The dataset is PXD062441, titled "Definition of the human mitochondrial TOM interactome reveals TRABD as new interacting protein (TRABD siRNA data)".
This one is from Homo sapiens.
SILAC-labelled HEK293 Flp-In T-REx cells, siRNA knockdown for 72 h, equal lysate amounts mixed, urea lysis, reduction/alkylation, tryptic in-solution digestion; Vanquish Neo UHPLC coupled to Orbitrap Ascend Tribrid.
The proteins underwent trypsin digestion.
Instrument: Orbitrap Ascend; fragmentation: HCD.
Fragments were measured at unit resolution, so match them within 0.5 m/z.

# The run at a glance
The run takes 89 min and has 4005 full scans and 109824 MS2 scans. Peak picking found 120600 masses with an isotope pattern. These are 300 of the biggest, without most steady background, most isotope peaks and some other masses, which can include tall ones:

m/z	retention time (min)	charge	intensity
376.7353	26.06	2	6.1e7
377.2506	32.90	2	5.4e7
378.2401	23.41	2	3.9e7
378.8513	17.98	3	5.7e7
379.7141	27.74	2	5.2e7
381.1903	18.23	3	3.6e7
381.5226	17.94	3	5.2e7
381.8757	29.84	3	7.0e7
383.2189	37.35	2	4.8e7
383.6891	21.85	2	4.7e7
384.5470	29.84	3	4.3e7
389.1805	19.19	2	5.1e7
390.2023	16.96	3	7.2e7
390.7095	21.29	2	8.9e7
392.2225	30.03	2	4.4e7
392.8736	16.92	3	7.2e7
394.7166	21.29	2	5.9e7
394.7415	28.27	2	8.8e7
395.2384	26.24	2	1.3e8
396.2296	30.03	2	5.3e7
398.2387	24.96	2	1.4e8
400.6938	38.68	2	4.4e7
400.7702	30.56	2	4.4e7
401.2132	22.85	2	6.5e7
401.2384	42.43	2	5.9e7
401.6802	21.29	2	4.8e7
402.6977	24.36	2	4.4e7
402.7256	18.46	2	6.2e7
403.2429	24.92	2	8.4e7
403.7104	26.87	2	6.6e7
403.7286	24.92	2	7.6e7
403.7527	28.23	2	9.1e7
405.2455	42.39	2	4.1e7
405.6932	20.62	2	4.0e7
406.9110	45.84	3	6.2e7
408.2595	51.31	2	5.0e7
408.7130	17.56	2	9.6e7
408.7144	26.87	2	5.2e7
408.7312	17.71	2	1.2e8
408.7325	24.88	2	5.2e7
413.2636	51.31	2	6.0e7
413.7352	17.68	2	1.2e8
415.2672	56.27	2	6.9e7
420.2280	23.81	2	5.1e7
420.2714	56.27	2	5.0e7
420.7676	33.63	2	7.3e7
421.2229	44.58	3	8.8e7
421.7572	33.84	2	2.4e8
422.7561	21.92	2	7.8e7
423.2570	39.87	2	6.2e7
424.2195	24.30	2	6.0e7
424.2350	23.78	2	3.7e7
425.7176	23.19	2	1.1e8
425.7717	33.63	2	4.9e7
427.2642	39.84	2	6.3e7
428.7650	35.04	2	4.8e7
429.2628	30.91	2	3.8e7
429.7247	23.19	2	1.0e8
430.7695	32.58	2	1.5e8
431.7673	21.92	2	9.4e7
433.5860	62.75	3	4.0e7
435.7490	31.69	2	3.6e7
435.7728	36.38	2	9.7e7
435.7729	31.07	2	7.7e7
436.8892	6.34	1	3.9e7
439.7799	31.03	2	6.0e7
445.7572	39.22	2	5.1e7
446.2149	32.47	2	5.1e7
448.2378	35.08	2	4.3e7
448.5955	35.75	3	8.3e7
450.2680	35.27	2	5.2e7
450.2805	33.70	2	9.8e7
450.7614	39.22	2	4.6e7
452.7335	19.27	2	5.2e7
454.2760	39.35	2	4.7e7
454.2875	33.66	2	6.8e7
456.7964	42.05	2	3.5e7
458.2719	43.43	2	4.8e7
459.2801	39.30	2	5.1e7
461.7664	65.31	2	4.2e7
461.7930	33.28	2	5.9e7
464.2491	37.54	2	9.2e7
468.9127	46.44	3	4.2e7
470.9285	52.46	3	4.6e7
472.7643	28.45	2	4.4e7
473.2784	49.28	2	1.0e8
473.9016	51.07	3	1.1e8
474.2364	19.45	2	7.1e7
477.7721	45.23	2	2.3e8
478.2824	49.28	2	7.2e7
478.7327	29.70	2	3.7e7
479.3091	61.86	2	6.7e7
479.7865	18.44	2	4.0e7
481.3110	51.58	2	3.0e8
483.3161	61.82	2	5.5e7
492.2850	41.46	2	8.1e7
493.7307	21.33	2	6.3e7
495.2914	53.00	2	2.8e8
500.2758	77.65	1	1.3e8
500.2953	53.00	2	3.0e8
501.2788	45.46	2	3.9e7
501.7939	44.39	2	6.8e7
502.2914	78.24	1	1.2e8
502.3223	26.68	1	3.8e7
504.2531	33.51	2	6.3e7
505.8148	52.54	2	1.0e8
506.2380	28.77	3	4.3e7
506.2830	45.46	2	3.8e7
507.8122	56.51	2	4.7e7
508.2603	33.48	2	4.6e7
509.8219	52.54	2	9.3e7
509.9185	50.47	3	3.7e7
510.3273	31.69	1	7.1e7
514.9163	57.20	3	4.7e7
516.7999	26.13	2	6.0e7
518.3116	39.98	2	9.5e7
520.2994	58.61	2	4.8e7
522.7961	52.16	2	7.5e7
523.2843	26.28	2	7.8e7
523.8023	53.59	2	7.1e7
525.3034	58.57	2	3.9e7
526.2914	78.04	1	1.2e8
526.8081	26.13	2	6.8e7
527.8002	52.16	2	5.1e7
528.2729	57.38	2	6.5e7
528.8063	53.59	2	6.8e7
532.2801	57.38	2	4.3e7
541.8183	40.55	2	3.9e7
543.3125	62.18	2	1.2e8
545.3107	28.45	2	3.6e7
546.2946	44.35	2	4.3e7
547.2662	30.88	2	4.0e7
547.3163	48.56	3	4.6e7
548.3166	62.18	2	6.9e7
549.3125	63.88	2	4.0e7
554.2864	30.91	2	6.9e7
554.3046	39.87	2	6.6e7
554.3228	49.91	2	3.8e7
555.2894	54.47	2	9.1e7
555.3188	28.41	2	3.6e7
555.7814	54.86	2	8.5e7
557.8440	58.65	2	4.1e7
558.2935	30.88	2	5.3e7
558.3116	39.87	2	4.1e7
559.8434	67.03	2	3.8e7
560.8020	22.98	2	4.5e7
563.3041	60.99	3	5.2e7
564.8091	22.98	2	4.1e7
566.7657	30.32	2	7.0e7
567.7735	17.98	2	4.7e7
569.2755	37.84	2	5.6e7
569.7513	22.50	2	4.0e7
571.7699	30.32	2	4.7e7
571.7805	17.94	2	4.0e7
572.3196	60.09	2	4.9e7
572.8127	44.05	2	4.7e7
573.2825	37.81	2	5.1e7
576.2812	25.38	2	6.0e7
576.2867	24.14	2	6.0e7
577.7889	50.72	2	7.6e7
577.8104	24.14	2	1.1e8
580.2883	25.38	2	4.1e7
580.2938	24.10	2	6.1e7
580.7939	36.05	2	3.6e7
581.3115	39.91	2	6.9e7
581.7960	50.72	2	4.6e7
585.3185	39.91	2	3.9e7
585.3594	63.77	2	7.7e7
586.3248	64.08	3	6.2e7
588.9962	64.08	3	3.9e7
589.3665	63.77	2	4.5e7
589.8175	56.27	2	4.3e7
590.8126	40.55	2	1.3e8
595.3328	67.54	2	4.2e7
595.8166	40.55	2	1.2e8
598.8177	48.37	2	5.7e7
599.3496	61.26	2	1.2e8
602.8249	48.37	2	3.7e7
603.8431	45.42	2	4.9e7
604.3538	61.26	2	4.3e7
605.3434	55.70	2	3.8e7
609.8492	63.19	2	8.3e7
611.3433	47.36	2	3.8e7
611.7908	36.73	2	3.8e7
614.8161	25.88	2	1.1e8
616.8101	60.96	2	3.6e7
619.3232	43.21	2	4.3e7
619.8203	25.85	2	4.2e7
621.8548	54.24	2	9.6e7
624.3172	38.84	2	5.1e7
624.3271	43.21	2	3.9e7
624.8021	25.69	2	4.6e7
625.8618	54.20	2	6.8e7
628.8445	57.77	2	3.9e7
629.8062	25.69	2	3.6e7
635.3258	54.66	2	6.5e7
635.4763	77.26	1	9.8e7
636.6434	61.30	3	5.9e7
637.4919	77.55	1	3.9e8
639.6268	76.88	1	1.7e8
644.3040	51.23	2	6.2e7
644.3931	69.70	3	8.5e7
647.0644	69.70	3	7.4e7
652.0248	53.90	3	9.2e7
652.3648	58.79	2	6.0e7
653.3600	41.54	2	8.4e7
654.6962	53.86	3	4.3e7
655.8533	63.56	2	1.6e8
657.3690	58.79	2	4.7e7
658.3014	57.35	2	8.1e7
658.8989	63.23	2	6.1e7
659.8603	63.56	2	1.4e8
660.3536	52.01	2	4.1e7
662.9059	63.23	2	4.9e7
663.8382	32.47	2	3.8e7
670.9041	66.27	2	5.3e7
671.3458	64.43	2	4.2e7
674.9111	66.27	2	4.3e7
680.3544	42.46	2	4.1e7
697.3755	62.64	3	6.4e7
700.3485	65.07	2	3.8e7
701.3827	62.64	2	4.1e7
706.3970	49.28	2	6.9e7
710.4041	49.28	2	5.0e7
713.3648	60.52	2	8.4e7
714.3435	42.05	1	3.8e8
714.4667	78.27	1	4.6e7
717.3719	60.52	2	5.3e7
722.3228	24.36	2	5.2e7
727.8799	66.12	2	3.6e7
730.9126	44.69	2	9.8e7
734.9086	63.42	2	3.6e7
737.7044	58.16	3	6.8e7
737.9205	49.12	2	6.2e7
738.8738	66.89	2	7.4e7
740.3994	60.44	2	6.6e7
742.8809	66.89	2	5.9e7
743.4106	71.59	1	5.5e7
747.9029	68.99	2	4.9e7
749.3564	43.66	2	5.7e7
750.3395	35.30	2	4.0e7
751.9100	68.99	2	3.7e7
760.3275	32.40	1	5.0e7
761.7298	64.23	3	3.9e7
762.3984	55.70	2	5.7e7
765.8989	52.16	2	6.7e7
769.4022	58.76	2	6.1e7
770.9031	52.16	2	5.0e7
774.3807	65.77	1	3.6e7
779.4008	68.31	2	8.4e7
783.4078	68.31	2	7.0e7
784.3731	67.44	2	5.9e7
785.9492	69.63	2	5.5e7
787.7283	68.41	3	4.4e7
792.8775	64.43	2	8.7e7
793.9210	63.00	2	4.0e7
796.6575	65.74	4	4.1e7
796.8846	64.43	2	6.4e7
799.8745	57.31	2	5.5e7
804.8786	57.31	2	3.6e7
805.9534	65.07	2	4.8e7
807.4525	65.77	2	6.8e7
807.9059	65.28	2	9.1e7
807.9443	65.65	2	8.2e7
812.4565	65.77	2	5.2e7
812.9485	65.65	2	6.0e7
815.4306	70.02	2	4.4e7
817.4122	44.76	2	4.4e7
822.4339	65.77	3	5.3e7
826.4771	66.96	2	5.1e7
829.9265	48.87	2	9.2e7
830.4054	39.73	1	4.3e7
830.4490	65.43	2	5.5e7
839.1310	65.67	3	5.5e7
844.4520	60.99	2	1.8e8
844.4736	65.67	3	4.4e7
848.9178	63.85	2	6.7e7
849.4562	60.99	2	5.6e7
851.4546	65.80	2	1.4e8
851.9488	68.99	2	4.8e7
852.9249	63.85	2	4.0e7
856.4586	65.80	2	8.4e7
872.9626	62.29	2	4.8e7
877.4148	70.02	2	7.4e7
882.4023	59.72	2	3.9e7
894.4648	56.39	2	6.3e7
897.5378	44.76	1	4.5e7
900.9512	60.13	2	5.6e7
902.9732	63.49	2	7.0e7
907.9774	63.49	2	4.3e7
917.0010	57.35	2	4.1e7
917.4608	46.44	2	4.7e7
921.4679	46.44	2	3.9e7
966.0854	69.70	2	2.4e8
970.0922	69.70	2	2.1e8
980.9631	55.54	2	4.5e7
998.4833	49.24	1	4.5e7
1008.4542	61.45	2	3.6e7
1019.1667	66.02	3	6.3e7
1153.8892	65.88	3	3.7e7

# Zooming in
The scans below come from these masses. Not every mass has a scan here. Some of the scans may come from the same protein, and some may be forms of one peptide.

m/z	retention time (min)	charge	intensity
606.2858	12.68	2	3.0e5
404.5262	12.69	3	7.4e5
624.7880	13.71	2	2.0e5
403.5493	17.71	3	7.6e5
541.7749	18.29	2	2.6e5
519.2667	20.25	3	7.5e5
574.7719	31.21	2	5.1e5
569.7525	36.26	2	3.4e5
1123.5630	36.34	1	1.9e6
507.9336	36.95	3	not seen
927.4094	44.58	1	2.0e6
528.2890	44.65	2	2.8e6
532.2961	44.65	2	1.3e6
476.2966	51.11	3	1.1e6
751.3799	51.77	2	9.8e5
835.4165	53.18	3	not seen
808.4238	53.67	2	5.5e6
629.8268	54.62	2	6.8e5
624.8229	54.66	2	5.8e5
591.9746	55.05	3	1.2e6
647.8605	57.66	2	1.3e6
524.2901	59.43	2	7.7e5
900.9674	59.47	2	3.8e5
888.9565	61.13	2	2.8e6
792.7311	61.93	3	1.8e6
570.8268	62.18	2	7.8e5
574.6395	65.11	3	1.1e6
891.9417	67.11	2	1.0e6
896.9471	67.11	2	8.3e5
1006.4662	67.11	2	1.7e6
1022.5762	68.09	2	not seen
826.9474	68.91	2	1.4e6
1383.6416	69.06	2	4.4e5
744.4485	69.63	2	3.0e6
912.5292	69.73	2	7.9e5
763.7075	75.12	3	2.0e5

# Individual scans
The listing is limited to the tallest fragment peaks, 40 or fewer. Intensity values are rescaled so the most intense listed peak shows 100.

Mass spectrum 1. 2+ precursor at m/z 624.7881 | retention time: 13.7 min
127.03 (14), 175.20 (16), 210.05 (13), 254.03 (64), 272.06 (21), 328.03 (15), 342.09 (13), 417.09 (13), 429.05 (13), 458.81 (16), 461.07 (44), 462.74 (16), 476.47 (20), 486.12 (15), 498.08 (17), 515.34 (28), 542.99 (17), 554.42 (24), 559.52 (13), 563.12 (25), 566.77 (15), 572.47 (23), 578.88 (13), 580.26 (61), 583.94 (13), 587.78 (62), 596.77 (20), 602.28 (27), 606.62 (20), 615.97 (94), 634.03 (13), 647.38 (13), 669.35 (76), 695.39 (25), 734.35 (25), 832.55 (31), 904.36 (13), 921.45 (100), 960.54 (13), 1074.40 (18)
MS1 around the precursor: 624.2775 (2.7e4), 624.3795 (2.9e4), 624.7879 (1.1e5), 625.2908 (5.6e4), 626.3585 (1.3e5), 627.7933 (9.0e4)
What each peak is:
y1 175.20
y5 580.26
y6 695.39
y8 921.45
y8²⁺ 461.07
b4 554.42
b5 669.35
b6 832.55
b7 960.54
b9 1074.40
precursor-H2O²⁺ 615.97
Assignment: [Carbamidomethyl]-NRPEDYQGGR, probability 0.65 or none of these, probability 0.35
Protein: Protein disulfide-isomerase A6 (PDIA6, Q15084), if the peptide is right

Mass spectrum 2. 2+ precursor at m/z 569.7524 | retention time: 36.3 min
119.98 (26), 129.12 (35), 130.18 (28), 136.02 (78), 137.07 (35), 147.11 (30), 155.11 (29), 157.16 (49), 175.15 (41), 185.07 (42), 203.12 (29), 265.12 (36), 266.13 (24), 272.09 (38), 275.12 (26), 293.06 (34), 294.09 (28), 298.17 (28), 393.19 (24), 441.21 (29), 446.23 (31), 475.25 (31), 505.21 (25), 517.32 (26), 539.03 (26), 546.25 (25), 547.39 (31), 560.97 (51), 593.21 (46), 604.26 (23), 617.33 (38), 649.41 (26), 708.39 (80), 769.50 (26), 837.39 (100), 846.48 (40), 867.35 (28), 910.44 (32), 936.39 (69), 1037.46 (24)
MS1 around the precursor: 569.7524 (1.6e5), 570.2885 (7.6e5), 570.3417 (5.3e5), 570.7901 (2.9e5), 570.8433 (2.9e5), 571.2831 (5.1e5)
What each peak is:
y1 155.11
y3 446.23
y4 593.21
y5 708.39
y6 837.39
y7 936.39
y8 1037.46
b2 203.12
b5 546.25
b2-H2O 185.07
a2 175.15
precursor-H2O²⁺ 560.97
imm(F) 119.98
Assignment: TTVEDFC[Carbamidomethyl]MK[Label:13C(6)15N(2)], probability 0.99
Protein: Developmentally-regulated GTP-binding protein 1 (DRG1, Q9Y295)

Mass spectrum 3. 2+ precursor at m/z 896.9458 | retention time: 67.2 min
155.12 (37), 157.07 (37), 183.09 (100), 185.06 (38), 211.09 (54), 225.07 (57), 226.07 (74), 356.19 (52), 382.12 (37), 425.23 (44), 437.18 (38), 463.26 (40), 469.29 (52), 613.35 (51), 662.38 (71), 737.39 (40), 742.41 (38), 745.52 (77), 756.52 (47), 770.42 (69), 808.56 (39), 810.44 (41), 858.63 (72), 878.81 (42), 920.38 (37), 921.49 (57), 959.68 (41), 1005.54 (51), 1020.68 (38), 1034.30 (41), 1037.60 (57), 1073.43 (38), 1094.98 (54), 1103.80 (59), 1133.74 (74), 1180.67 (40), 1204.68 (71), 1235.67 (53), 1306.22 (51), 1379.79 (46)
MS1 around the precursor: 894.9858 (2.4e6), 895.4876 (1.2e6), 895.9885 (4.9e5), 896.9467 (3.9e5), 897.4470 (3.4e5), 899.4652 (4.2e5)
What each peak is:
y1 185.06
y3 356.19
y4 469.29
y6 745.52
y7 858.63
y8 1005.54
y9 1133.74
y10 1204.68
b2-H2O 226.07
Assignment: WGTDEAQFIYILGNR[Label:13C(6)15N(4)], probability 0.99
Protein: Annexin A6 (ANXA6, P08133)

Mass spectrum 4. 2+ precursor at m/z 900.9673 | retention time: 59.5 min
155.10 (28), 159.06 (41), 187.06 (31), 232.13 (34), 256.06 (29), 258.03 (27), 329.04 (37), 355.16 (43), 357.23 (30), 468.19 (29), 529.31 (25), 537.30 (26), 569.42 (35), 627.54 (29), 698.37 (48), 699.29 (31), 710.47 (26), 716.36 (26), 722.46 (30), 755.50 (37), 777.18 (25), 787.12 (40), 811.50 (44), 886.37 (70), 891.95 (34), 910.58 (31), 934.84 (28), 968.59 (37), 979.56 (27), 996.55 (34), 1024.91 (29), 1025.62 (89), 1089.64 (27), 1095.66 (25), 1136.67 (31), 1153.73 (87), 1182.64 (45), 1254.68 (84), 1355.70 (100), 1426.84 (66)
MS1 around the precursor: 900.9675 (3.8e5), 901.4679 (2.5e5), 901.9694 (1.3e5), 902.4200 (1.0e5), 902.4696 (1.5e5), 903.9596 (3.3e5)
What each peak is:
y1 155.10
y3 355.16
y4 468.19
y5 569.42
y6 698.37
y7 811.50
y8 910.58
y9 1025.62
y10 1153.73
y11 1254.68
y12 1355.70
y13 1426.84
b2 187.06
y10-NH3 1136.67
b3-H2O 256.06
b4-H2O 357.23
b6-H2O 529.31
a2 159.06
precursor-H2O²⁺ 891.95
Assignment: VSSTATTQDVIETLAEK[Label:13C(6)15N(2)], probability 0.99
Protein: Afadin (AFDN, P55196)

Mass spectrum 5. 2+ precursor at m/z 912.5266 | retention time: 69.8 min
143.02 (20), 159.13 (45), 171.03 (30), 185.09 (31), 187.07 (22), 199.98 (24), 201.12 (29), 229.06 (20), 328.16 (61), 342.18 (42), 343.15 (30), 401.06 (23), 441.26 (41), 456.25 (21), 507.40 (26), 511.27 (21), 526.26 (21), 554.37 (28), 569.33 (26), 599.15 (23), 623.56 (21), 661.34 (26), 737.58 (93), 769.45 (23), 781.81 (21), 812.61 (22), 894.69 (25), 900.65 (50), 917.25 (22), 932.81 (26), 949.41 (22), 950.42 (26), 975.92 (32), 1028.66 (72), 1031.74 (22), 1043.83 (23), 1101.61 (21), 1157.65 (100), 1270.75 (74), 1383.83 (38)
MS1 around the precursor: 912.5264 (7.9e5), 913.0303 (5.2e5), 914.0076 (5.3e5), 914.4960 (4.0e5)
What each peak is:
y1 185.09
y4 456.25
y5 569.33
y7 737.58
y8 900.65
y9 1028.66
y10 1157.65
y11 1270.75
y12 1383.83
b3 328.16
b4 441.26
b5 554.37
a5 526.26
Assignment: VLDILLEQYPALITGR[Label:13C(6)15N(4)], probability 0.99
Protein: Testis-expressed protein 10 (TEX10, Q9NXF1)

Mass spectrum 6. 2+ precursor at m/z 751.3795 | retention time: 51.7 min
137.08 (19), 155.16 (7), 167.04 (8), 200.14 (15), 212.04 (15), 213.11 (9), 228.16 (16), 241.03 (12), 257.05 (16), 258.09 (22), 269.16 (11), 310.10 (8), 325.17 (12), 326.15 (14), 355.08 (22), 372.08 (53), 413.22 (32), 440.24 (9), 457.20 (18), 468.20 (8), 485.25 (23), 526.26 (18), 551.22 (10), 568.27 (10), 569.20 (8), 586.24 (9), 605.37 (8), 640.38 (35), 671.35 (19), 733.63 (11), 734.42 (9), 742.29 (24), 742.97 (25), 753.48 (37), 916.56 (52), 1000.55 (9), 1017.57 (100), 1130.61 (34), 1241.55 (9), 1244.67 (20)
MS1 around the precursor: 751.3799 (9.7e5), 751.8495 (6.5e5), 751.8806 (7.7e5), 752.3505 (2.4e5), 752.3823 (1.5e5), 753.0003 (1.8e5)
What each peak is:
y1 155.16
y2 269.16
y3 326.15
y4 413.22
y5 526.26
y6 640.38
y7 753.48
y8 916.56
y9 1017.57
y10 1130.61
y11 1244.67
y12²⁺ 671.35
b2 258.09
b3 372.08
b4 485.25
b5 586.24
y1-H2O 137.08
y9-NH3 1000.55
b2-NH3 241.03
b3-NH3 355.08
b4-NH3 468.20
b5-H2O 568.27
a4 457.20
precursor-H2O²⁺ 742.29
Assignment: C[Carbamidomethyl]PNLTYLNLSGNK[Label:13C(6)15N(2)], probability 0.99
Protein: Acidic leucine-rich nuclear phosphoprotein 32 family member E (ANP32E, Q9BTT0)

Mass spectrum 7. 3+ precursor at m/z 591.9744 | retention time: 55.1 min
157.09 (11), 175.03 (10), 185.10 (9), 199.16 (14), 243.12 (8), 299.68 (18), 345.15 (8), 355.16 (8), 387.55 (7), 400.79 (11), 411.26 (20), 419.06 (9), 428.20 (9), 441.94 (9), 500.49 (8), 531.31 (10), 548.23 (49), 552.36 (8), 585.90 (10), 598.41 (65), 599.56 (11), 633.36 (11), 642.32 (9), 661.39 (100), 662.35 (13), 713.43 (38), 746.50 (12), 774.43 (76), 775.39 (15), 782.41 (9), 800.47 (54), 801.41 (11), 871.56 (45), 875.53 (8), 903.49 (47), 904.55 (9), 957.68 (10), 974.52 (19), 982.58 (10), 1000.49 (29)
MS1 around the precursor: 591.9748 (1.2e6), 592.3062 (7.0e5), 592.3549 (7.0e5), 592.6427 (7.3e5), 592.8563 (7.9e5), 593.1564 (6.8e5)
What each peak is:
y1 175.03
y5 661.39
y6 774.43
y6²⁺ 387.55
y9³⁺ 345.15
b11 1000.49
b13²⁺ 585.90
b14²⁺ 642.32
b16²⁺ 800.47
y1-H2O 157.09
b2-NH3 185.10
b14-H2O²⁺ 633.36
b15-H2O²⁺ 713.43
b12-H2O²⁺ or y16-H2O³⁺ 548.23
y5 iso1 662.35
y6 iso1 775.39
Assignment: NSGSAARPSTAIGLC[Carbamidomethyl]RR, probability 0.90
Protein: Uncharacterized protein C12orf42 (C12orf42, Q96LP6)

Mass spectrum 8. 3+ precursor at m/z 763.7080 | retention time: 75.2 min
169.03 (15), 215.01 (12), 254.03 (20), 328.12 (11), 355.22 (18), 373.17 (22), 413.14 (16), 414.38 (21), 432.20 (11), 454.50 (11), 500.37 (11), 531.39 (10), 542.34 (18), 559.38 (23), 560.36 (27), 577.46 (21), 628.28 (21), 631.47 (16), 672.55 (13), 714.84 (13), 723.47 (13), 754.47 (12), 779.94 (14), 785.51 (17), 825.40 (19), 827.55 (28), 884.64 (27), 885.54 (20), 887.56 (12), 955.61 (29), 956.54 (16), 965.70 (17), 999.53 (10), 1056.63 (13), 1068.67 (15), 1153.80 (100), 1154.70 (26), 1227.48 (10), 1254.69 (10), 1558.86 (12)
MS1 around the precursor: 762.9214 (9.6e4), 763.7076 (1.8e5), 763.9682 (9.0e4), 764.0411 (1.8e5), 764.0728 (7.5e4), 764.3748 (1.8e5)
What each peak is:
y5 628.28
y8 999.53
y8²⁺ 500.37
y10 1227.48
y12²⁺ 723.47
y13 1558.86
y13²⁺ 779.94
y14-H2O²⁺ 827.55
Assignment: AGC[Carbamidomethyl]EVTILFADLHAYLDNMK[Label:13C(6)15N(2)], probability 0.85 or none of these, probability 0.15
Protein: Tyrosine--tRNA ligase, cytoplasmic (YARS1, P54577)

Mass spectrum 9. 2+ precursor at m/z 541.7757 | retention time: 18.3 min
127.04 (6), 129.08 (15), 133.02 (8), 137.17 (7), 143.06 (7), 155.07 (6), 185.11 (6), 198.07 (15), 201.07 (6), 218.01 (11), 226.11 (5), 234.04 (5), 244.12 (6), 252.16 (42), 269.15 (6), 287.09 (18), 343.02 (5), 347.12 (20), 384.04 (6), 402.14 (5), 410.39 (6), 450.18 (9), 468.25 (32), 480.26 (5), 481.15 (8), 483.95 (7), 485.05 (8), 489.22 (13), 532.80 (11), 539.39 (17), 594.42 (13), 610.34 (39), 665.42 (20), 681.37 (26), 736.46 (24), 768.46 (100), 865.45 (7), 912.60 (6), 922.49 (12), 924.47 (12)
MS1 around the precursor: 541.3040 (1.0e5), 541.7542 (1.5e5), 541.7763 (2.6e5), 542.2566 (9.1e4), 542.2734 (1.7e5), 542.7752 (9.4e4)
What each peak is:
y1 185.11
y4 468.25
y5 539.39
y6 610.34
y7 681.37
y8 768.46
y10 924.47
b5 402.14
y4-H2O 450.18
b3-H2O 198.07
a4 287.09
precursor-H2O²⁺ 532.80
Assignment: ASGVSAAAPGER[Label:13C(6)15N(4)], probability 0.99
Protein: Isoform 2 of Negative elongation factor B (NELFB, Q8WX92-2)

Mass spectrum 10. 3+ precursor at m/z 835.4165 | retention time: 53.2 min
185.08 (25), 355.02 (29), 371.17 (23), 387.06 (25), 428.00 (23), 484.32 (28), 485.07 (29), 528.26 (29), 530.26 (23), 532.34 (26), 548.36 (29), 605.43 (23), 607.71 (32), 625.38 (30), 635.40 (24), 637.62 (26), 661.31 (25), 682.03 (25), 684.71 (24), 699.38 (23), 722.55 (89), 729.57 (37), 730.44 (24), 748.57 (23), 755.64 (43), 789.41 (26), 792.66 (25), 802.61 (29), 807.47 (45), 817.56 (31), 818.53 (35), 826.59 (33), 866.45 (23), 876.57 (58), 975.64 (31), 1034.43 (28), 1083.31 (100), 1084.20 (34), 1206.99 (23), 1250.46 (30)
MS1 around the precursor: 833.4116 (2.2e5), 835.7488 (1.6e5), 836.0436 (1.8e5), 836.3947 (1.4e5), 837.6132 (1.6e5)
What each peak is:
y4 548.36
y6 789.41
y7 876.57
y8 975.64
y14²⁺ 802.61
y15²⁺ 866.45
b4 532.34
b11²⁺ 637.62
Assignment: C[Carbamidomethyl]QNEQLQTAVTQQVSQIQQHK[Label:13C(6)15N(2)], probability 0.90
Protein: General vesicular transport factor p115 (USO1, O60763)

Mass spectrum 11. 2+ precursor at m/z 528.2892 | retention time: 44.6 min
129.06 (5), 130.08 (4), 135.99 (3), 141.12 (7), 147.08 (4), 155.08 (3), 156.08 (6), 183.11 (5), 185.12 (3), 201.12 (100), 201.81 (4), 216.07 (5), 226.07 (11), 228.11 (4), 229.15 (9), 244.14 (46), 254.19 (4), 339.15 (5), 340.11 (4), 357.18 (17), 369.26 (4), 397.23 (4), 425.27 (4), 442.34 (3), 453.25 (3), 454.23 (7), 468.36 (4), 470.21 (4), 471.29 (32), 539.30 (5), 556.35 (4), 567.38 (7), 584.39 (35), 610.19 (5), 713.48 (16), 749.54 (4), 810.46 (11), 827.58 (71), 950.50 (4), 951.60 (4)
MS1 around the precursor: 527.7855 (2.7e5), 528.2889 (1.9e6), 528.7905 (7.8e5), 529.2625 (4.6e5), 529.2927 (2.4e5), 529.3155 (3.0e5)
What each peak is:
y1 147.08
y2 244.14
y3 357.18
y4 471.29
y5 584.39
y6 713.48
y7 827.58
b2 229.15
y1-H2O 129.06
y2-H2O 226.07
y3-H2O 339.15
y4-H2O 453.25
y7-NH3 810.46
a2 201.12
Assignment: DINELNLPK, probability 0.99
Protein: NEDD8-conjugating enzyme Ubc12 (UBE2M, P61081)

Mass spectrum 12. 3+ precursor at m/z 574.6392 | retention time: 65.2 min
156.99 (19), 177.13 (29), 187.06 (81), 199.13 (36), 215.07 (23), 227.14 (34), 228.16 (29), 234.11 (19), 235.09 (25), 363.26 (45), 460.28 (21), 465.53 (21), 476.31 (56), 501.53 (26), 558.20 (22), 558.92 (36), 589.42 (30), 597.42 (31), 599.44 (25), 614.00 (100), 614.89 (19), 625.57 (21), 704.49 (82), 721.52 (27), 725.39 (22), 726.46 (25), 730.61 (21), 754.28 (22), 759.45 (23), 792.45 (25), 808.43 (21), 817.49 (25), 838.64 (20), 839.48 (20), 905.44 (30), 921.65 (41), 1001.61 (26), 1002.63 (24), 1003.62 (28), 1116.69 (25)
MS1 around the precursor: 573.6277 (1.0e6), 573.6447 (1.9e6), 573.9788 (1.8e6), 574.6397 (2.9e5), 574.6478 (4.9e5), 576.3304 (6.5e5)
What each peak is:
y3 363.26
y4 476.31
y5 589.42
y6 704.49
y7 817.49
y9 1001.61
y9²⁺ 501.53
y14²⁺ 759.45
b8 792.45
b9 905.44
b2-H2O 187.06
a2 177.13
a3 234.11
Assignment: GFGSDKEAILDIITSR, probability 0.99
Protein: Annexin A6 (ANXA6, P08133)

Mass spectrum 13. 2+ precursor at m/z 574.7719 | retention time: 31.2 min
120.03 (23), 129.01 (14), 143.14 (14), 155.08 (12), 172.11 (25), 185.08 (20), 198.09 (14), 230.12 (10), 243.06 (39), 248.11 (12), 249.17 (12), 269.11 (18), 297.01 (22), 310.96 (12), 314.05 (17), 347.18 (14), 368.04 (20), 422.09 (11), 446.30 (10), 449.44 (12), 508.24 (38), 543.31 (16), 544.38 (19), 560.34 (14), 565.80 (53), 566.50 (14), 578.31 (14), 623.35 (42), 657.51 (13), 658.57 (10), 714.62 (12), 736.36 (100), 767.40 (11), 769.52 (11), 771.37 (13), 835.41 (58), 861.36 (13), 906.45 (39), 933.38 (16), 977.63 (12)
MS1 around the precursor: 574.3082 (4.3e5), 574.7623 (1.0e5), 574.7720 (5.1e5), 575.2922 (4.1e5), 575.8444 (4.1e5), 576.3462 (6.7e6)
What each peak is:
y1 185.08
y3 508.24
y4 623.35
y5 736.36
y6 835.41
y7 906.45
y8 977.63
b2 172.11
b3 243.06
b4 314.05
b2-NH3 155.08
precursor-H2O²⁺ 565.80
Assignment: GNAAVLDYC[Carbamidomethyl]R[Label:13C(6)15N(4)], probability 0.99
Protein: ER membrane protein complex subunit 6 (EMC6, Q9BV81)

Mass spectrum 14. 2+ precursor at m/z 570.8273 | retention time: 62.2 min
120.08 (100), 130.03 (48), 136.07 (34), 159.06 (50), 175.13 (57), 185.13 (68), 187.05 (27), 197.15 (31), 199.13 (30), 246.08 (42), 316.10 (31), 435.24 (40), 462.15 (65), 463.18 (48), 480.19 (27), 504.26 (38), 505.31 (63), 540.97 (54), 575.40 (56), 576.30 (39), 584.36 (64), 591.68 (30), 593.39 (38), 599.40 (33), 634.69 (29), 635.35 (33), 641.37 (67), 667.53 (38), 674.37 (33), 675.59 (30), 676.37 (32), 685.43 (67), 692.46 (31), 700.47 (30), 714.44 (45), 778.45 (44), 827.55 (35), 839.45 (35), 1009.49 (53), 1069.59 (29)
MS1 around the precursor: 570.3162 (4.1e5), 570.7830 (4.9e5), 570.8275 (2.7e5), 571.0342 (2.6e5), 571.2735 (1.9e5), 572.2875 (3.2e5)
What each peak is:
y1 185.13
y5 599.40
y6 714.44
y7 827.55
Assignment: EAILDIITSR[Label:13C(6)15N(4)], probability 0.65 or none of these, probability 0.35
Protein: Annexin A6 (ANXA6, P08133), if the peptide is right

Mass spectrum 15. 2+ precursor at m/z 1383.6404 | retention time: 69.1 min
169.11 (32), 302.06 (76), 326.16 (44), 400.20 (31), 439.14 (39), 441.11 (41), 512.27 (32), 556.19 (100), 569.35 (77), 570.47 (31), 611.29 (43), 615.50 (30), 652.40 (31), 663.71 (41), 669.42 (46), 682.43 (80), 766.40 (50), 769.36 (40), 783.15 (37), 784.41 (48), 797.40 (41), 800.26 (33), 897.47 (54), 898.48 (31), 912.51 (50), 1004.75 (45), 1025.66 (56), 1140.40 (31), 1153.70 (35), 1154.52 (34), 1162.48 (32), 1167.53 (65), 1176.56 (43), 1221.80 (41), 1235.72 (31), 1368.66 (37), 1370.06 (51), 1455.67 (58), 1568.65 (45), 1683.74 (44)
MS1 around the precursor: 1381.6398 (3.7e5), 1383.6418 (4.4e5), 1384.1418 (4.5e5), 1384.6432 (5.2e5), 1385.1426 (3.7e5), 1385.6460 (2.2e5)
What each peak is:
y5 569.35
y6 682.43
y7 797.40
y8 912.51
y9 1025.66
y12 1368.66
y13 1455.67
y14 1568.65
y15 1683.74
y21²⁺ 1176.56
b3 302.06
b6 611.29
y4 or b5 512.27
y5 iso1 570.47
Assignment: DGELPVEDDIDLSDVELDDLGK[Label:13C(6)15N(2)]DEL, probability 0.99
Protein: Protein disulfide-isomerase A6 (PDIA6, Q15084)

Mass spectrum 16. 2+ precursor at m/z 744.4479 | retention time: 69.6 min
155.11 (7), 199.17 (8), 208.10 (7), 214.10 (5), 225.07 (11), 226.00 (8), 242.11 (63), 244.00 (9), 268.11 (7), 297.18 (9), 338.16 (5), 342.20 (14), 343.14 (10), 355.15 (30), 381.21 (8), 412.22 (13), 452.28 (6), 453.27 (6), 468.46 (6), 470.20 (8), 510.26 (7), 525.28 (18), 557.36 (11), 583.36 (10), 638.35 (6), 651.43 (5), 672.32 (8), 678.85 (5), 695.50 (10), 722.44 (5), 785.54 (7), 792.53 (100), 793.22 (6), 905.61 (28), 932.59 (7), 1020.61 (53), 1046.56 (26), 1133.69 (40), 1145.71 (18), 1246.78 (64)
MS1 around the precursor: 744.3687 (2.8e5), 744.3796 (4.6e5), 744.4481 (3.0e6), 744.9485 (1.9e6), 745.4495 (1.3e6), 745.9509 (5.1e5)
What each peak is:
y1 155.11
y4 412.22
y5 525.28
y6 638.35
y7 695.50
y8 792.53
y9 905.61
y9²⁺ 453.27
y10 1020.61
y11 1133.69
y12 1246.78
b2 242.11
b3 355.15
b4 468.46
b5 583.36
y2-H2O 208.10
y13-H2O²⁺ 678.85
b2-NH3 225.07
b3-NH3 338.16
a2 214.10
Assignment: IQLLDLPGIIEGAK[Label:13C(6)15N(2)], probability 0.99
Protein: Developmentally-regulated GTP-binding protein 1 (DRG1, Q9Y295)

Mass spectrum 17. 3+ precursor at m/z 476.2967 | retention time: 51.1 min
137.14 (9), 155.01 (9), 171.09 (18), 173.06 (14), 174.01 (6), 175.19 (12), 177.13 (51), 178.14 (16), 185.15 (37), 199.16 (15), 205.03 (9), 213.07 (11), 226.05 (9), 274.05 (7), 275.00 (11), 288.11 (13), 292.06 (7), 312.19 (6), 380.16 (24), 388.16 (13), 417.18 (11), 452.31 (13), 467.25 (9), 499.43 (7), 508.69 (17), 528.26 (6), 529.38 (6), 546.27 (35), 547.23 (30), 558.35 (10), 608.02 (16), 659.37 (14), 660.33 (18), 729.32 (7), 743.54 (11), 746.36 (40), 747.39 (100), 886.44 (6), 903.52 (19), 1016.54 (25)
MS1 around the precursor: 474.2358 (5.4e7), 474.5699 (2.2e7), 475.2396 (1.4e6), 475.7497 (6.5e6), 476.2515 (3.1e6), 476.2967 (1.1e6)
What each peak is:
y1 155.01
y3 380.16
y6 743.54
y7 903.52
y7²⁺ 452.31
y8 1016.54
y8²⁺ 508.69
y9²⁺ 558.35
y10²⁺ 608.02
b2 213.07
b3 312.19
y1-H2O 137.14
y7-NH3 886.44
a2 185.15
Assignment: LVVVLC[Carbamidomethyl]NLK[Label:13C(6)15N(2)]PQK[Label:13C(6)15N(2)], probability 0.99
Protein: Tyrosine--tRNA ligase, cytoplasmic (YARS1, P54577)

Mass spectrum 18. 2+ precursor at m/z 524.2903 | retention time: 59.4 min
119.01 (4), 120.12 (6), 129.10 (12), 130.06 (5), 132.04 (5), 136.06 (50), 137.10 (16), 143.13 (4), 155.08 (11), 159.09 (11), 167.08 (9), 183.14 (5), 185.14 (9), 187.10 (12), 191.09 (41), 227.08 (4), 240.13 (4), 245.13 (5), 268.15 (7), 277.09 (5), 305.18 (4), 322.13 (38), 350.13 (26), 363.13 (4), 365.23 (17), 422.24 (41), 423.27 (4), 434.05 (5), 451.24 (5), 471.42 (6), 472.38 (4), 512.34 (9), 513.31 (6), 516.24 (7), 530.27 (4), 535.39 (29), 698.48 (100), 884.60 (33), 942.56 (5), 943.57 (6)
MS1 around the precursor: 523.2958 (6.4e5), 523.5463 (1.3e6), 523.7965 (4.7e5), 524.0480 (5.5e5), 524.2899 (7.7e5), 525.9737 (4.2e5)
What each peak is:
y1 155.08
y2 268.15
y3 365.23
y4 422.24
y5 535.39
y6 698.48
y7 884.60
b2 350.13
a2 322.13
imm(W) 159.09
y4 iso1 423.27
Assignment: YWYLGPLK[Label:13C(6)15N(2)], probability 0.99
Protein: Acylglycerol kinase, mitochondrial (AGK, Q53H12)

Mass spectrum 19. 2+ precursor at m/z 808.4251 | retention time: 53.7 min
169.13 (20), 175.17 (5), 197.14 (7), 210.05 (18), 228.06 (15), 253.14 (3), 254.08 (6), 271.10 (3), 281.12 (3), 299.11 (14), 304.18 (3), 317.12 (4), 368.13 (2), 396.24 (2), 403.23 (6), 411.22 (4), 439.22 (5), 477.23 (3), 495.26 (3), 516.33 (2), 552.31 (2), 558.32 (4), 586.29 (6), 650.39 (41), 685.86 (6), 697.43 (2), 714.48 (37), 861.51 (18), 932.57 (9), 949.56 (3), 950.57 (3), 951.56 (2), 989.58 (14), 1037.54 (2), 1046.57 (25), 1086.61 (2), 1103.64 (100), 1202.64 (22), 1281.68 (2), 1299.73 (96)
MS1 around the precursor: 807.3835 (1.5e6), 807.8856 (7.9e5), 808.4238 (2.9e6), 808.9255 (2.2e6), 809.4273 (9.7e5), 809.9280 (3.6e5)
What each peak is:
y1 175.17
y2 304.18
y3 403.23
y4 516.33
y6 714.48
y7 861.51
y8 932.57
y9 989.58
y10 1046.57
y11 1103.64
y12 1202.64
y13 1299.73
y13²⁺ 650.39
y14²⁺ 685.86
b4 317.12
y6-NH3 697.43
y11-NH3 1086.61
y13-H2O 1281.68
b3-H2O 228.06
b4-H2O 299.11
b5-H2O 396.24
b7-H2O 552.31
Assignment: GSTAPVGGGAFPTIVER, probability 0.99
Protein: Protein disulfide-isomerase A6 (PDIA6, Q15084)

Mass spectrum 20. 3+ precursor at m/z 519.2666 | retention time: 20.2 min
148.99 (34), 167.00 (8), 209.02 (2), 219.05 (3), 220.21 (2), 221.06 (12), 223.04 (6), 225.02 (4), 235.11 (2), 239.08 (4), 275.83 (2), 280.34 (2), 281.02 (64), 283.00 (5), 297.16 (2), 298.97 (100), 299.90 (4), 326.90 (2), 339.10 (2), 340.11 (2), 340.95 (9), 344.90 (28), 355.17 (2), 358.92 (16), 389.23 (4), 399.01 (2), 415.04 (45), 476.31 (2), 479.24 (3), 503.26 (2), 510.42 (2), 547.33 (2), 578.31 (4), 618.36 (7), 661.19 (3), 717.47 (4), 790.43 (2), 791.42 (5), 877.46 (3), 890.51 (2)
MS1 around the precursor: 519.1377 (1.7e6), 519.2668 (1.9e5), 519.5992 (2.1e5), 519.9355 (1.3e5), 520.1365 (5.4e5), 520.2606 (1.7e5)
What each peak is:
y3 389.23
y4 476.31
y5 547.33
y6 618.36
y7 717.47
y7²⁺ 358.92
y8 877.46
b2 209.02
b5 479.24
b6 578.31
b4-H2O²⁺ 167.00
Assignment: AHAAQVTC[Carbamidomethyl]VAASPHK[Label:13C(6)15N(2)], probability 0.99
Protein: Methylosome protein WDR77 (WDR77, Q9BQA1)

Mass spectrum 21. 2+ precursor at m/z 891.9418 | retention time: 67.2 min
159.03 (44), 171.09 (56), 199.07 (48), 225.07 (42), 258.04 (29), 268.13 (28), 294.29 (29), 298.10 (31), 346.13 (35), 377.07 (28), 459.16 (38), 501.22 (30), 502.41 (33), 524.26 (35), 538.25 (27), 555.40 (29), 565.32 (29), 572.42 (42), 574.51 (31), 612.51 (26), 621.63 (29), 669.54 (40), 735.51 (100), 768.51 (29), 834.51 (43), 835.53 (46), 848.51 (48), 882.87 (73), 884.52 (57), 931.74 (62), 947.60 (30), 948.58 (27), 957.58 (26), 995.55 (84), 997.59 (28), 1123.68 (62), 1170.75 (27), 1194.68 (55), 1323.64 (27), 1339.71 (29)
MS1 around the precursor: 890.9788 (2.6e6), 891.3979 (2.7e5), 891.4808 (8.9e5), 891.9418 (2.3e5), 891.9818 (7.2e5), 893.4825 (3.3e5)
Relative to scan 3, this peptide measures about 10.01 Da lighter. Moved by the same mass: that scan's y3 to 346.13, y4 to 459.16, y6 to 735.51, y7 to 848.51, y8 to 995.55.
What each peak is:
y3 346.13
y4 459.16
y5 572.42
y6 735.51
y7 848.51
y8 995.55
y9 1123.68
y10 1194.68
y11 1323.64
y5-NH3 555.40
precursor-H2O²⁺ 882.87
Assignment: WGTDEAQFIYILGNR, probability 0.99
Protein: Annexin A6 (ANXA6, P08133)

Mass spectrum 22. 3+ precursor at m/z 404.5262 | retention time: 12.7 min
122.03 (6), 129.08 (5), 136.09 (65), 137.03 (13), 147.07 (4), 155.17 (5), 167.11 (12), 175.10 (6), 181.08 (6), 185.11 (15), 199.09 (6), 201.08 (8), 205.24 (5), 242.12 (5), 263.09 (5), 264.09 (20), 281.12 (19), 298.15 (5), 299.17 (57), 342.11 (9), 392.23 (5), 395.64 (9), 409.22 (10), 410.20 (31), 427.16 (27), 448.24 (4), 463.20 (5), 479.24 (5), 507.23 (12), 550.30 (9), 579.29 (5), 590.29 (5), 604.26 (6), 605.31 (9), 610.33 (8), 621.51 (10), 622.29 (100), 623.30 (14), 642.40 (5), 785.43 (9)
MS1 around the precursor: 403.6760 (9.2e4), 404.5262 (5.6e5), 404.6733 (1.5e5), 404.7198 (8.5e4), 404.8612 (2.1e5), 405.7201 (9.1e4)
What each peak is:
y1 185.11
y2 242.12
y3 299.17
y4 427.16
y5 590.29
b2 281.12
b4 507.23
b5 622.29
b6 785.43
y1-H2O 167.11
y4-NH3 410.20
b2-H2O 263.09
b2-NH3 264.09
b5-H2O 604.26
b7-H2O²⁺ 448.24
a4 479.24
imm(Y) 136.09
b5 iso1 623.30
Assignment: NR[Label:13C(6)15N(4)]PEDYQGGR[Label:13C(6)15N(4)], probability 0.99
Protein: Protein disulfide-isomerase A6 (PDIA6, Q15084)

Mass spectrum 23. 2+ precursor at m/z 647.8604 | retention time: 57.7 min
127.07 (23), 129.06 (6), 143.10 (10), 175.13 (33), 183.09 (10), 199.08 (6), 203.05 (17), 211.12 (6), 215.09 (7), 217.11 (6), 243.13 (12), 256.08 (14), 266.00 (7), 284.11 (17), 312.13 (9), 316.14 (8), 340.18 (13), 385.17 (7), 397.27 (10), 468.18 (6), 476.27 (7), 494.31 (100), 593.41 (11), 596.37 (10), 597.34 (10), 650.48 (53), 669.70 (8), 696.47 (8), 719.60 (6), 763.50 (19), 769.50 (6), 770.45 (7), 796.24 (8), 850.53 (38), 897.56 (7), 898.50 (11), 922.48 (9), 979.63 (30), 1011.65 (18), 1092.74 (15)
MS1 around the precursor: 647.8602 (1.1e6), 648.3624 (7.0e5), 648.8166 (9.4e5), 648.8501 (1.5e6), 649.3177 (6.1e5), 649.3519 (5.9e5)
What each peak is:
y2 284.11
y3 397.27
y4 494.31
y5 593.41
y6 650.48
y7 763.50
y8 850.53
y9 979.63
y10 1092.74
b2 203.05
b3 316.14
b9 898.50
b10 1011.65
y4-H2O 476.27
a2 175.13
Assignment: AMLESIGVPLEK[Label:13C(6)15N(2)], probability 0.99
Protein: Tyrosine--tRNA ligase, cytoplasmic (YARS1, P54577)

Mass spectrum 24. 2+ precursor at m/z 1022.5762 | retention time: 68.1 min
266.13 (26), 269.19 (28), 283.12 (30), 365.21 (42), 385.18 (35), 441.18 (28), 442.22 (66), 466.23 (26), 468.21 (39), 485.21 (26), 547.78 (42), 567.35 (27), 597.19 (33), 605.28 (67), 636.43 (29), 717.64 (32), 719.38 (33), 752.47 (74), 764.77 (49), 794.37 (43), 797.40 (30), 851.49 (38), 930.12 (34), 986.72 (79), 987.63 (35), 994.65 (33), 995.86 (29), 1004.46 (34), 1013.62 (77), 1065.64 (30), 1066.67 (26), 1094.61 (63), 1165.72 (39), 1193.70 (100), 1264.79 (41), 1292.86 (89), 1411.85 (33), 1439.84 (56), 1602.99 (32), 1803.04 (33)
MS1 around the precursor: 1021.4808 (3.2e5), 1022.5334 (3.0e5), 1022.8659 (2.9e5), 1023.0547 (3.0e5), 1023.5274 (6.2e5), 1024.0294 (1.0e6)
What each peak is:
y4 468.21
y5 567.35
y2-H2O 266.13
precursor-H2O²⁺ 1013.62
Assignment: K[Label:13C(6)15N(2)]LELSDNIISGGLEVLAEK[Label:13C(6)15N(2)], probability 0.50 or none of these, probability 0.50
Protein: Acidic leucine-rich nuclear phosphoprotein 32 family member E (ANP32E, Q9BTT0), if the peptide is right

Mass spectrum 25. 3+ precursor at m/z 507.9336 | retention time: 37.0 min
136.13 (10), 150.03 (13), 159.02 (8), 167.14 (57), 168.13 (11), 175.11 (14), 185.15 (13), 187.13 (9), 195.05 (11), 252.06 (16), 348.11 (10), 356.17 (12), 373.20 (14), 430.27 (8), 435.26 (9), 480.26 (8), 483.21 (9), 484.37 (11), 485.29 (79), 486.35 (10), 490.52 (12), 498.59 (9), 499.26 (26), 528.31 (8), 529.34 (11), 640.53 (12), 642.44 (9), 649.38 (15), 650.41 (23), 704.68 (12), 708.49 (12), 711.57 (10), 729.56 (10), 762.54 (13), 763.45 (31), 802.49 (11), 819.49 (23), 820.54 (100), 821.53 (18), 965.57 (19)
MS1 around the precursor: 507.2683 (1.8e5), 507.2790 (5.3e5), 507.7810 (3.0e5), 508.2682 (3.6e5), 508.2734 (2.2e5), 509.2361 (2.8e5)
What each peak is:
y1 185.15
y3 435.26
y9 965.57
y9²⁺ 483.21
b9²⁺ 430.27
y1-H2O 167.14
a5 529.34
Assignment: LDNTLGGTSEVIHR[Label:13C(6)15N(4)], probability 0.40 or none of these, probability 0.60
Protein: Paired amphipathic helix protein Sin3a (SIN3A, Q96ST3), if the peptide is right

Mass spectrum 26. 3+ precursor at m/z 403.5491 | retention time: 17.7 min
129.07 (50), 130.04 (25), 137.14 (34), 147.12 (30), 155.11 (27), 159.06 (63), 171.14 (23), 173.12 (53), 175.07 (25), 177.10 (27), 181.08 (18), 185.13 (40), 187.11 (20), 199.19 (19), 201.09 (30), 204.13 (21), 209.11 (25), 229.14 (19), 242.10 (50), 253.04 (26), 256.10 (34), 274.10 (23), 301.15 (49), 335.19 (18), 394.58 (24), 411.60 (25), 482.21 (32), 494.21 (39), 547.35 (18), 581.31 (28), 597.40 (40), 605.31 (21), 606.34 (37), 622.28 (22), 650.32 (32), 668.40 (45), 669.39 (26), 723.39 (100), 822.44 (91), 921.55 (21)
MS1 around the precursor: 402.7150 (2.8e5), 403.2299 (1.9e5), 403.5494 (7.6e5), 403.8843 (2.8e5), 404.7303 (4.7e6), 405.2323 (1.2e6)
What each peak is:
y1 155.11
y2 242.10
y4 494.21
y5 622.28
y6 723.39
y7 822.44
y7²⁺ 411.60
y8 921.55
b2 201.09
y1-H2O 137.14
a2 173.12
Assignment: LSSVVTQHDSK[Label:13C(6)15N(2)], probability 0.99
Protein: Tyrosine--tRNA ligase, cytoplasmic (YARS1, P54577)

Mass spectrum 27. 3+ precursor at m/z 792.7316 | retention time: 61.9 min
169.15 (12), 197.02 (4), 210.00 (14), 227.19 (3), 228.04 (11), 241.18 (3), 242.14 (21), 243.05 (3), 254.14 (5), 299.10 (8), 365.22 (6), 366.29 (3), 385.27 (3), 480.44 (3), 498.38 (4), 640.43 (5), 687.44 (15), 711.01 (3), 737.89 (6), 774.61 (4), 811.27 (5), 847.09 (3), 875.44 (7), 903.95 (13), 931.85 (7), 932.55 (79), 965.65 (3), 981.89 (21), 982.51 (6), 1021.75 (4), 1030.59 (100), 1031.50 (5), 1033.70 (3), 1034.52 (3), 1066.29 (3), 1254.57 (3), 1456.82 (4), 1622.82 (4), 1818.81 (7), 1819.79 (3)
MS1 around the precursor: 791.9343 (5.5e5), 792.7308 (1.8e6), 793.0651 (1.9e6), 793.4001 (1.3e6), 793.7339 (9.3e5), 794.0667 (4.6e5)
What each peak is:
y2 242.14
y5 640.43
y6²⁺ 385.27
y12²⁺ 737.89
y13²⁺ 811.27
y14²⁺ 847.09
y15²⁺ 875.44
y16²⁺ 903.95
y17²⁺ 932.55
y18²⁺ 981.89
y19²⁺ 1030.59
y19³⁺ 687.44
y20²⁺ 1066.29
y12-H2O 1456.82
y19-H2O²⁺ 1021.75
b3-H2O 228.04
b4-H2O 299.10
Assignment: GSTAPVGGGAFPTIVER[Label:13C(6)15N(4)]EPWDGR[Label:13C(6)15N(4)], probability 0.99
Protein: Protein disulfide-isomerase A6 (PDIA6, Q15084)

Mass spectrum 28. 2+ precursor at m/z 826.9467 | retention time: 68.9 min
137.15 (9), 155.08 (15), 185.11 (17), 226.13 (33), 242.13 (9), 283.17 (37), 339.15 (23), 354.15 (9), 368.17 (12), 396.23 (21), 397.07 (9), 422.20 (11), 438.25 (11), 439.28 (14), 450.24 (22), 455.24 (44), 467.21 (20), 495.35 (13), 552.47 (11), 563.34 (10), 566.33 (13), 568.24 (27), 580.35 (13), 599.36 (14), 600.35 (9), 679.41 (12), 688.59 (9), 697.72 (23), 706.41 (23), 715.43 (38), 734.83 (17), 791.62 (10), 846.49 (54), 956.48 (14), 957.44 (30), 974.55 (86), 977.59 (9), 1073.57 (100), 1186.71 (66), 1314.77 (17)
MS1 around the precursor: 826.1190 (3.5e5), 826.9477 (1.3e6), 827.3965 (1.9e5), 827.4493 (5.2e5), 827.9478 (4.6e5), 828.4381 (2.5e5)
What each peak is:
y1 155.08
y2 226.13
y3 283.17
y5 455.24
y6 568.24
y7 715.43
y8 846.49
y9 974.55
y10 1073.57
y11 1186.71
y12 1314.77
y13²⁺ 706.41
y14²⁺ 734.83
b2 185.11
b3 242.13
b4 339.15
b5 467.21
b6 580.35
b7 679.41
y1-H2O 137.15
y5-NH3 438.25
y9-H2O 956.48
y9-NH3 957.44
b5-NH3 450.24
b6-NH3 563.34
a5 439.28
Assignment: LAGPQLVQMFIGDGAK[Label:13C(6)15N(2)], probability 0.99
Protein: 26S proteasome regulatory subunit 6A (PSMC3, P17980)

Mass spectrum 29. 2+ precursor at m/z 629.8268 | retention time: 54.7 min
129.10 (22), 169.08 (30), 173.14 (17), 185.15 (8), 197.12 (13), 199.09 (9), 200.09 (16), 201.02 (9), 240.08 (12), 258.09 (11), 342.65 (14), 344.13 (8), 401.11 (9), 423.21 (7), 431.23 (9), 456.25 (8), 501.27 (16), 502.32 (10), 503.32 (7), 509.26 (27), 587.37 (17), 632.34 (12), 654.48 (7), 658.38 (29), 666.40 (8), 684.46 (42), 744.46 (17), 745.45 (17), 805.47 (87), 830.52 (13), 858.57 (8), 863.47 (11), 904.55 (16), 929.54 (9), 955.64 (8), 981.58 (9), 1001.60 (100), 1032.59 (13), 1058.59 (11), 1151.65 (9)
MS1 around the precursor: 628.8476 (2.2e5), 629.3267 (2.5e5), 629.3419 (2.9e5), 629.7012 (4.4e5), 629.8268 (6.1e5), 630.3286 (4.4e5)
What each peak is:
y1 185.15
y4 456.25
y5 587.37
y6 658.38
y7 805.47
y8 904.55
y9 1001.60
y9²⁺ 501.27
b2 258.09
b2-H2O 240.08
b6-H2O 654.48
Assignment: EQPVFAMTGLR[Label:13C(6)15N(4)], probability 0.99
Protein: Acylglycerol kinase, mitochondrial (AGK, Q53H12)

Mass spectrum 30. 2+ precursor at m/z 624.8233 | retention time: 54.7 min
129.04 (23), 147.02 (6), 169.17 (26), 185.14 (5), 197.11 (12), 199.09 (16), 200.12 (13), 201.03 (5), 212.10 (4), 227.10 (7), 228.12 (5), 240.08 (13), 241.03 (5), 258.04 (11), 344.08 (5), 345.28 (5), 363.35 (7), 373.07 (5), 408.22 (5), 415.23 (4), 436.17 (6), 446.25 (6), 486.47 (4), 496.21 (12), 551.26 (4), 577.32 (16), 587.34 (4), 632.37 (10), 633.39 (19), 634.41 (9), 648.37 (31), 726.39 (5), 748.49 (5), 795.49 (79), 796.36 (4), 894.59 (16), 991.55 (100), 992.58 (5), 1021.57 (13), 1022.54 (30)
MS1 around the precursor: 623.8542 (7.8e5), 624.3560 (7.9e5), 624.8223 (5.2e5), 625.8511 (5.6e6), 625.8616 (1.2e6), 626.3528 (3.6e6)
Compared with scan 29, this peptide measures about 10.01 Da lighter. Recurring here: that scan's b2. Shifted by that mass: scan 29's y4 to 446.25, y5 to 577.32, y6 to 648.37, y7 to 795.49, y8 to 894.59.
What each peak is:
y3 345.28
y4 446.25
y5 577.32
y6 648.37
y7 795.49
y8 894.59
y9 991.55
y9²⁺ 496.21
b2 258.04
b2-H2O 240.08
b4-H2O 436.17
y7 iso1 796.36
y9 iso1 992.58
Assignment: EQPVFAMTGLR, probability 0.99
Protein: Acylglycerol kinase, mitochondrial (AGK, Q53H12)

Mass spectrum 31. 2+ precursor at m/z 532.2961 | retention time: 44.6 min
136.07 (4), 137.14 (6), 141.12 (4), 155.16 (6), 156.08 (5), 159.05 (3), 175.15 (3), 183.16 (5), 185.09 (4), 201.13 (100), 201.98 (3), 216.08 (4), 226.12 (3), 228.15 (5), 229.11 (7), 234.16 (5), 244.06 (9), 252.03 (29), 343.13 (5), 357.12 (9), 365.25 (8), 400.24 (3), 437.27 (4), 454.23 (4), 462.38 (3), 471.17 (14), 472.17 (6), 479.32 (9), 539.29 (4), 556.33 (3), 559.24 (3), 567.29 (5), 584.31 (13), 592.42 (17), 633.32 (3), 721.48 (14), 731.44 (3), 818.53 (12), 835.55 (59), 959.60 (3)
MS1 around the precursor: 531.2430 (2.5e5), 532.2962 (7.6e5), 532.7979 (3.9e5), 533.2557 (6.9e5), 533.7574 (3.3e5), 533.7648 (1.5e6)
Relative to scan 11, this peptide measures about 8.01 Da heavier. Recurring here: scan 11's b2. Moved by the same mass: that scan's y1 to 155.16, y2 to 252.03, y3 to 365.25, y4 to 479.32, y5 to 592.42.
What each peak is:
y1 155.16
y2 252.03
y3 365.25
y4 479.32
y5 592.42
y6 721.48
y7 835.55
b2 229.11
b3 343.13
b4 472.17
y1-H2O 137.14
y2-H2O 234.16
y4-NH3 462.38
y7-NH3 818.53
b4-H2O 454.23
b5-H2O 567.29
a2 201.13
Assignment: DINELNLPK[Label:13C(6)15N(2)], probability 0.99
Protein: NEDD8-conjugating enzyme Ubc12 (UBE2M, P61081)

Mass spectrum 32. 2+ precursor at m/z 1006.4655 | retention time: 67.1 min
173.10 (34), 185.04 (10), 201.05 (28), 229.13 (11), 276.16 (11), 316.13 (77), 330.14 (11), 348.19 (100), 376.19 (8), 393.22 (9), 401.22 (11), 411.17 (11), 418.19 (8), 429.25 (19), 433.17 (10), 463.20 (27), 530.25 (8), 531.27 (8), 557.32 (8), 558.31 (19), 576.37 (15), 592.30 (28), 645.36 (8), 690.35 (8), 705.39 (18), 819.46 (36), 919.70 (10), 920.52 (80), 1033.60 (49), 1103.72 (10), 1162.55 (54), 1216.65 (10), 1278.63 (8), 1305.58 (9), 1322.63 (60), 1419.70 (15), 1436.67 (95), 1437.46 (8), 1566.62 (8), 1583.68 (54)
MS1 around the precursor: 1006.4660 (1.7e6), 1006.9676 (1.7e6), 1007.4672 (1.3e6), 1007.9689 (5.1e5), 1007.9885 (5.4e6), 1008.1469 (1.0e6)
What each peak is:
y1 185.04
y2 348.19
y3 463.20
y4 592.30
y5 705.39
y6 819.46
y7 920.52
y8 1033.60
y9 1162.55
y10 1322.63
y11 1436.67
y12 1583.68
b2 201.05
b3 316.13
b4 429.25
b5 576.37
b6 690.35
y2-H2O 330.14
y10-NH3 1305.58
y11-NH3 1419.70
y12-NH3 1566.62
b4-H2O 411.17
b5-H2O 558.31
a2 173.10
a4 401.22
Assignment: SLDLFNC[Carbamidomethyl]EITNLEDYR[Label:13C(6)15N(4)], probability 0.99
Protein: Acidic leucine-rich nuclear phosphoprotein 32 family member E (ANP32E, Q9BTT0)

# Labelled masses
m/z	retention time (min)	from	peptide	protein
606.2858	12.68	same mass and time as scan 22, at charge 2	NR[Label:13C(6)15N(4)]PEDYQGGR[Label:13C(6)15N(4)]	PDIA6
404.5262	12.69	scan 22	NR[Label:13C(6)15N(4)]PEDYQGGR[Label:13C(6)15N(4)]	PDIA6
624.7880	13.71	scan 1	[Carbamidomethyl]-NRPEDYQGGR (uncertain)	PDIA6, if the peptide is right
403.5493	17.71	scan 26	LSSVVTQHDSK[Label:13C(6)15N(2)]	YARS1
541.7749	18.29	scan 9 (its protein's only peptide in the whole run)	ASGVSAAAPGER[Label:13C(6)15N(4)]	NELFB (rests on one peptide)
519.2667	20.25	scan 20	AHAAQVTC[Carbamidomethyl]VAASPHK[Label:13C(6)15N(2)]	WDR77
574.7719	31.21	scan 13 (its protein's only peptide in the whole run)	GNAAVLDYC[Carbamidomethyl]R[Label:13C(6)15N(4)]	EMC6 (rests on one peptide)
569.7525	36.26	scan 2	TTVEDFC[Carbamidomethyl]MK[Label:13C(6)15N(2)]	DRG1
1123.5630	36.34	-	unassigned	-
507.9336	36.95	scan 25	LDNTLGGTSEVIHR[Label:13C(6)15N(4)] (only a guess)	SIN3A, if the peptide is right
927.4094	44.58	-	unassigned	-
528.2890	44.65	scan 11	DINELNLPK	UBE2M
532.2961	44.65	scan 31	DINELNLPK[Label:13C(6)15N(2)]	UBE2M
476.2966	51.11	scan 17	LVVVLC[Carbamidomethyl]NLK[Label:13C(6)15N(2)]PQK[Label:13C(6)15N(2)]	YARS1
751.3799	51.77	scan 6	C[Carbamidomethyl]PNLTYLNLSGNK[Label:13C(6)15N(2)]	ANP32E
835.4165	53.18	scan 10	C[Carbamidomethyl]QNEQLQTAVTQQVSQIQQHK[Label:13C(6)15N(2)]	USO1
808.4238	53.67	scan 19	GSTAPVGGGAFPTIVER	PDIA6
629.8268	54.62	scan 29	EQPVFAMTGLR[Label:13C(6)15N(4)]	AGK
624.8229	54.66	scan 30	EQPVFAMTGLR	AGK
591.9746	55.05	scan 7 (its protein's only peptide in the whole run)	NSGSAARPSTAIGLC[Carbamidomethyl]RR	C12orf42 (rests on one peptide)
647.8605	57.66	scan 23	AMLESIGVPLEK[Label:13C(6)15N(2)]	YARS1
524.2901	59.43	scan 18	YWYLGPLK[Label:13C(6)15N(2)]	AGK
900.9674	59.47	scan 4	VSSTATTQDVIETLAEK[Label:13C(6)15N(2)]	AFDN
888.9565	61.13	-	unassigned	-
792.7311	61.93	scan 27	GSTAPVGGGAFPTIVER[Label:13C(6)15N(4)]EPWDGR[Label:13C(6)15N(4)]	PDIA6
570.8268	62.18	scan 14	EAILDIITSR[Label:13C(6)15N(4)] (uncertain)	ANXA6, if the peptide is right
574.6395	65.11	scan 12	GFGSDKEAILDIITSR	ANXA6
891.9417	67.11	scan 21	WGTDEAQFIYILGNR	ANXA6
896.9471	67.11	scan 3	WGTDEAQFIYILGNR[Label:13C(6)15N(4)]	ANXA6
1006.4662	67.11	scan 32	SLDLFNC[Carbamidomethyl]EITNLEDYR[Label:13C(6)15N(4)]	ANP32E
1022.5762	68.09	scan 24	K[Label:13C(6)15N(2)]LELSDNIISGGLEVLAEK[Label:13C(6)15N(2)] (uncertain)	ANP32E, if the peptide is right
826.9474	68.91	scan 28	LAGPQLVQMFIGDGAK[Label:13C(6)15N(2)]	PSMC3
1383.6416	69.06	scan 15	DGELPVEDDIDLSDVELDDLGK[Label:13C(6)15N(2)]DEL	PDIA6
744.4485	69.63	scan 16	IQLLDLPGIIEGAK[Label:13C(6)15N(2)]	DRG1
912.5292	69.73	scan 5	VLDILLEQYPALITGR[Label:13C(6)15N(4)]	TEX10
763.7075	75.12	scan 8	AGC[Carbamidomethyl]EVTILFADLHAYLDNMK[Label:13C(6)15N(2)]	YARS1

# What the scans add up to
- Scans 2 and 16: 2 peptides of Developmentally-regulated GTP-binding protein 1 (DRG1, Q9Y295). These scans cover residues 113-126 and 316-324 of its 367 residues.
- Scans 3, 12 and 21: 2 peptides of Annexin A6 (ANXA6, P08133). These scans cover residues 35-50 and 192-206 of its 673 residues. Scan 14 may belong here too.
- Scans 6 and 32: 2 peptides of Acidic leucine-rich nuclear phosphoprotein 32 family member E (ANP32E, Q9BTT0). These scans cover residues 87-99 and 117-132 of its 268 residues. Scan 24 may belong here too.
- Scans 8, 17, 23 and 26: 4 peptides of Tyrosine--tRNA ligase, cytoplasmic (YARS1, P54577). These scans cover residues 65-84, 103-114, 136-146 and 419-430 of its 528 residues.
- Scans 15, 19, 22 and 27: 4 peptides of Protein disulfide-isomerase A6 (PDIA6, Q15084). These scans cover residues 109-118 and 393-440 of its 440 residues. Scan 1 may belong here too.
- Scans 18, 29 and 30: 2 peptides of Acylglycerol kinase, mitochondrial (AGK, Q53H12). These scans cover residues 200-210 and 224-231 of its 422 residues.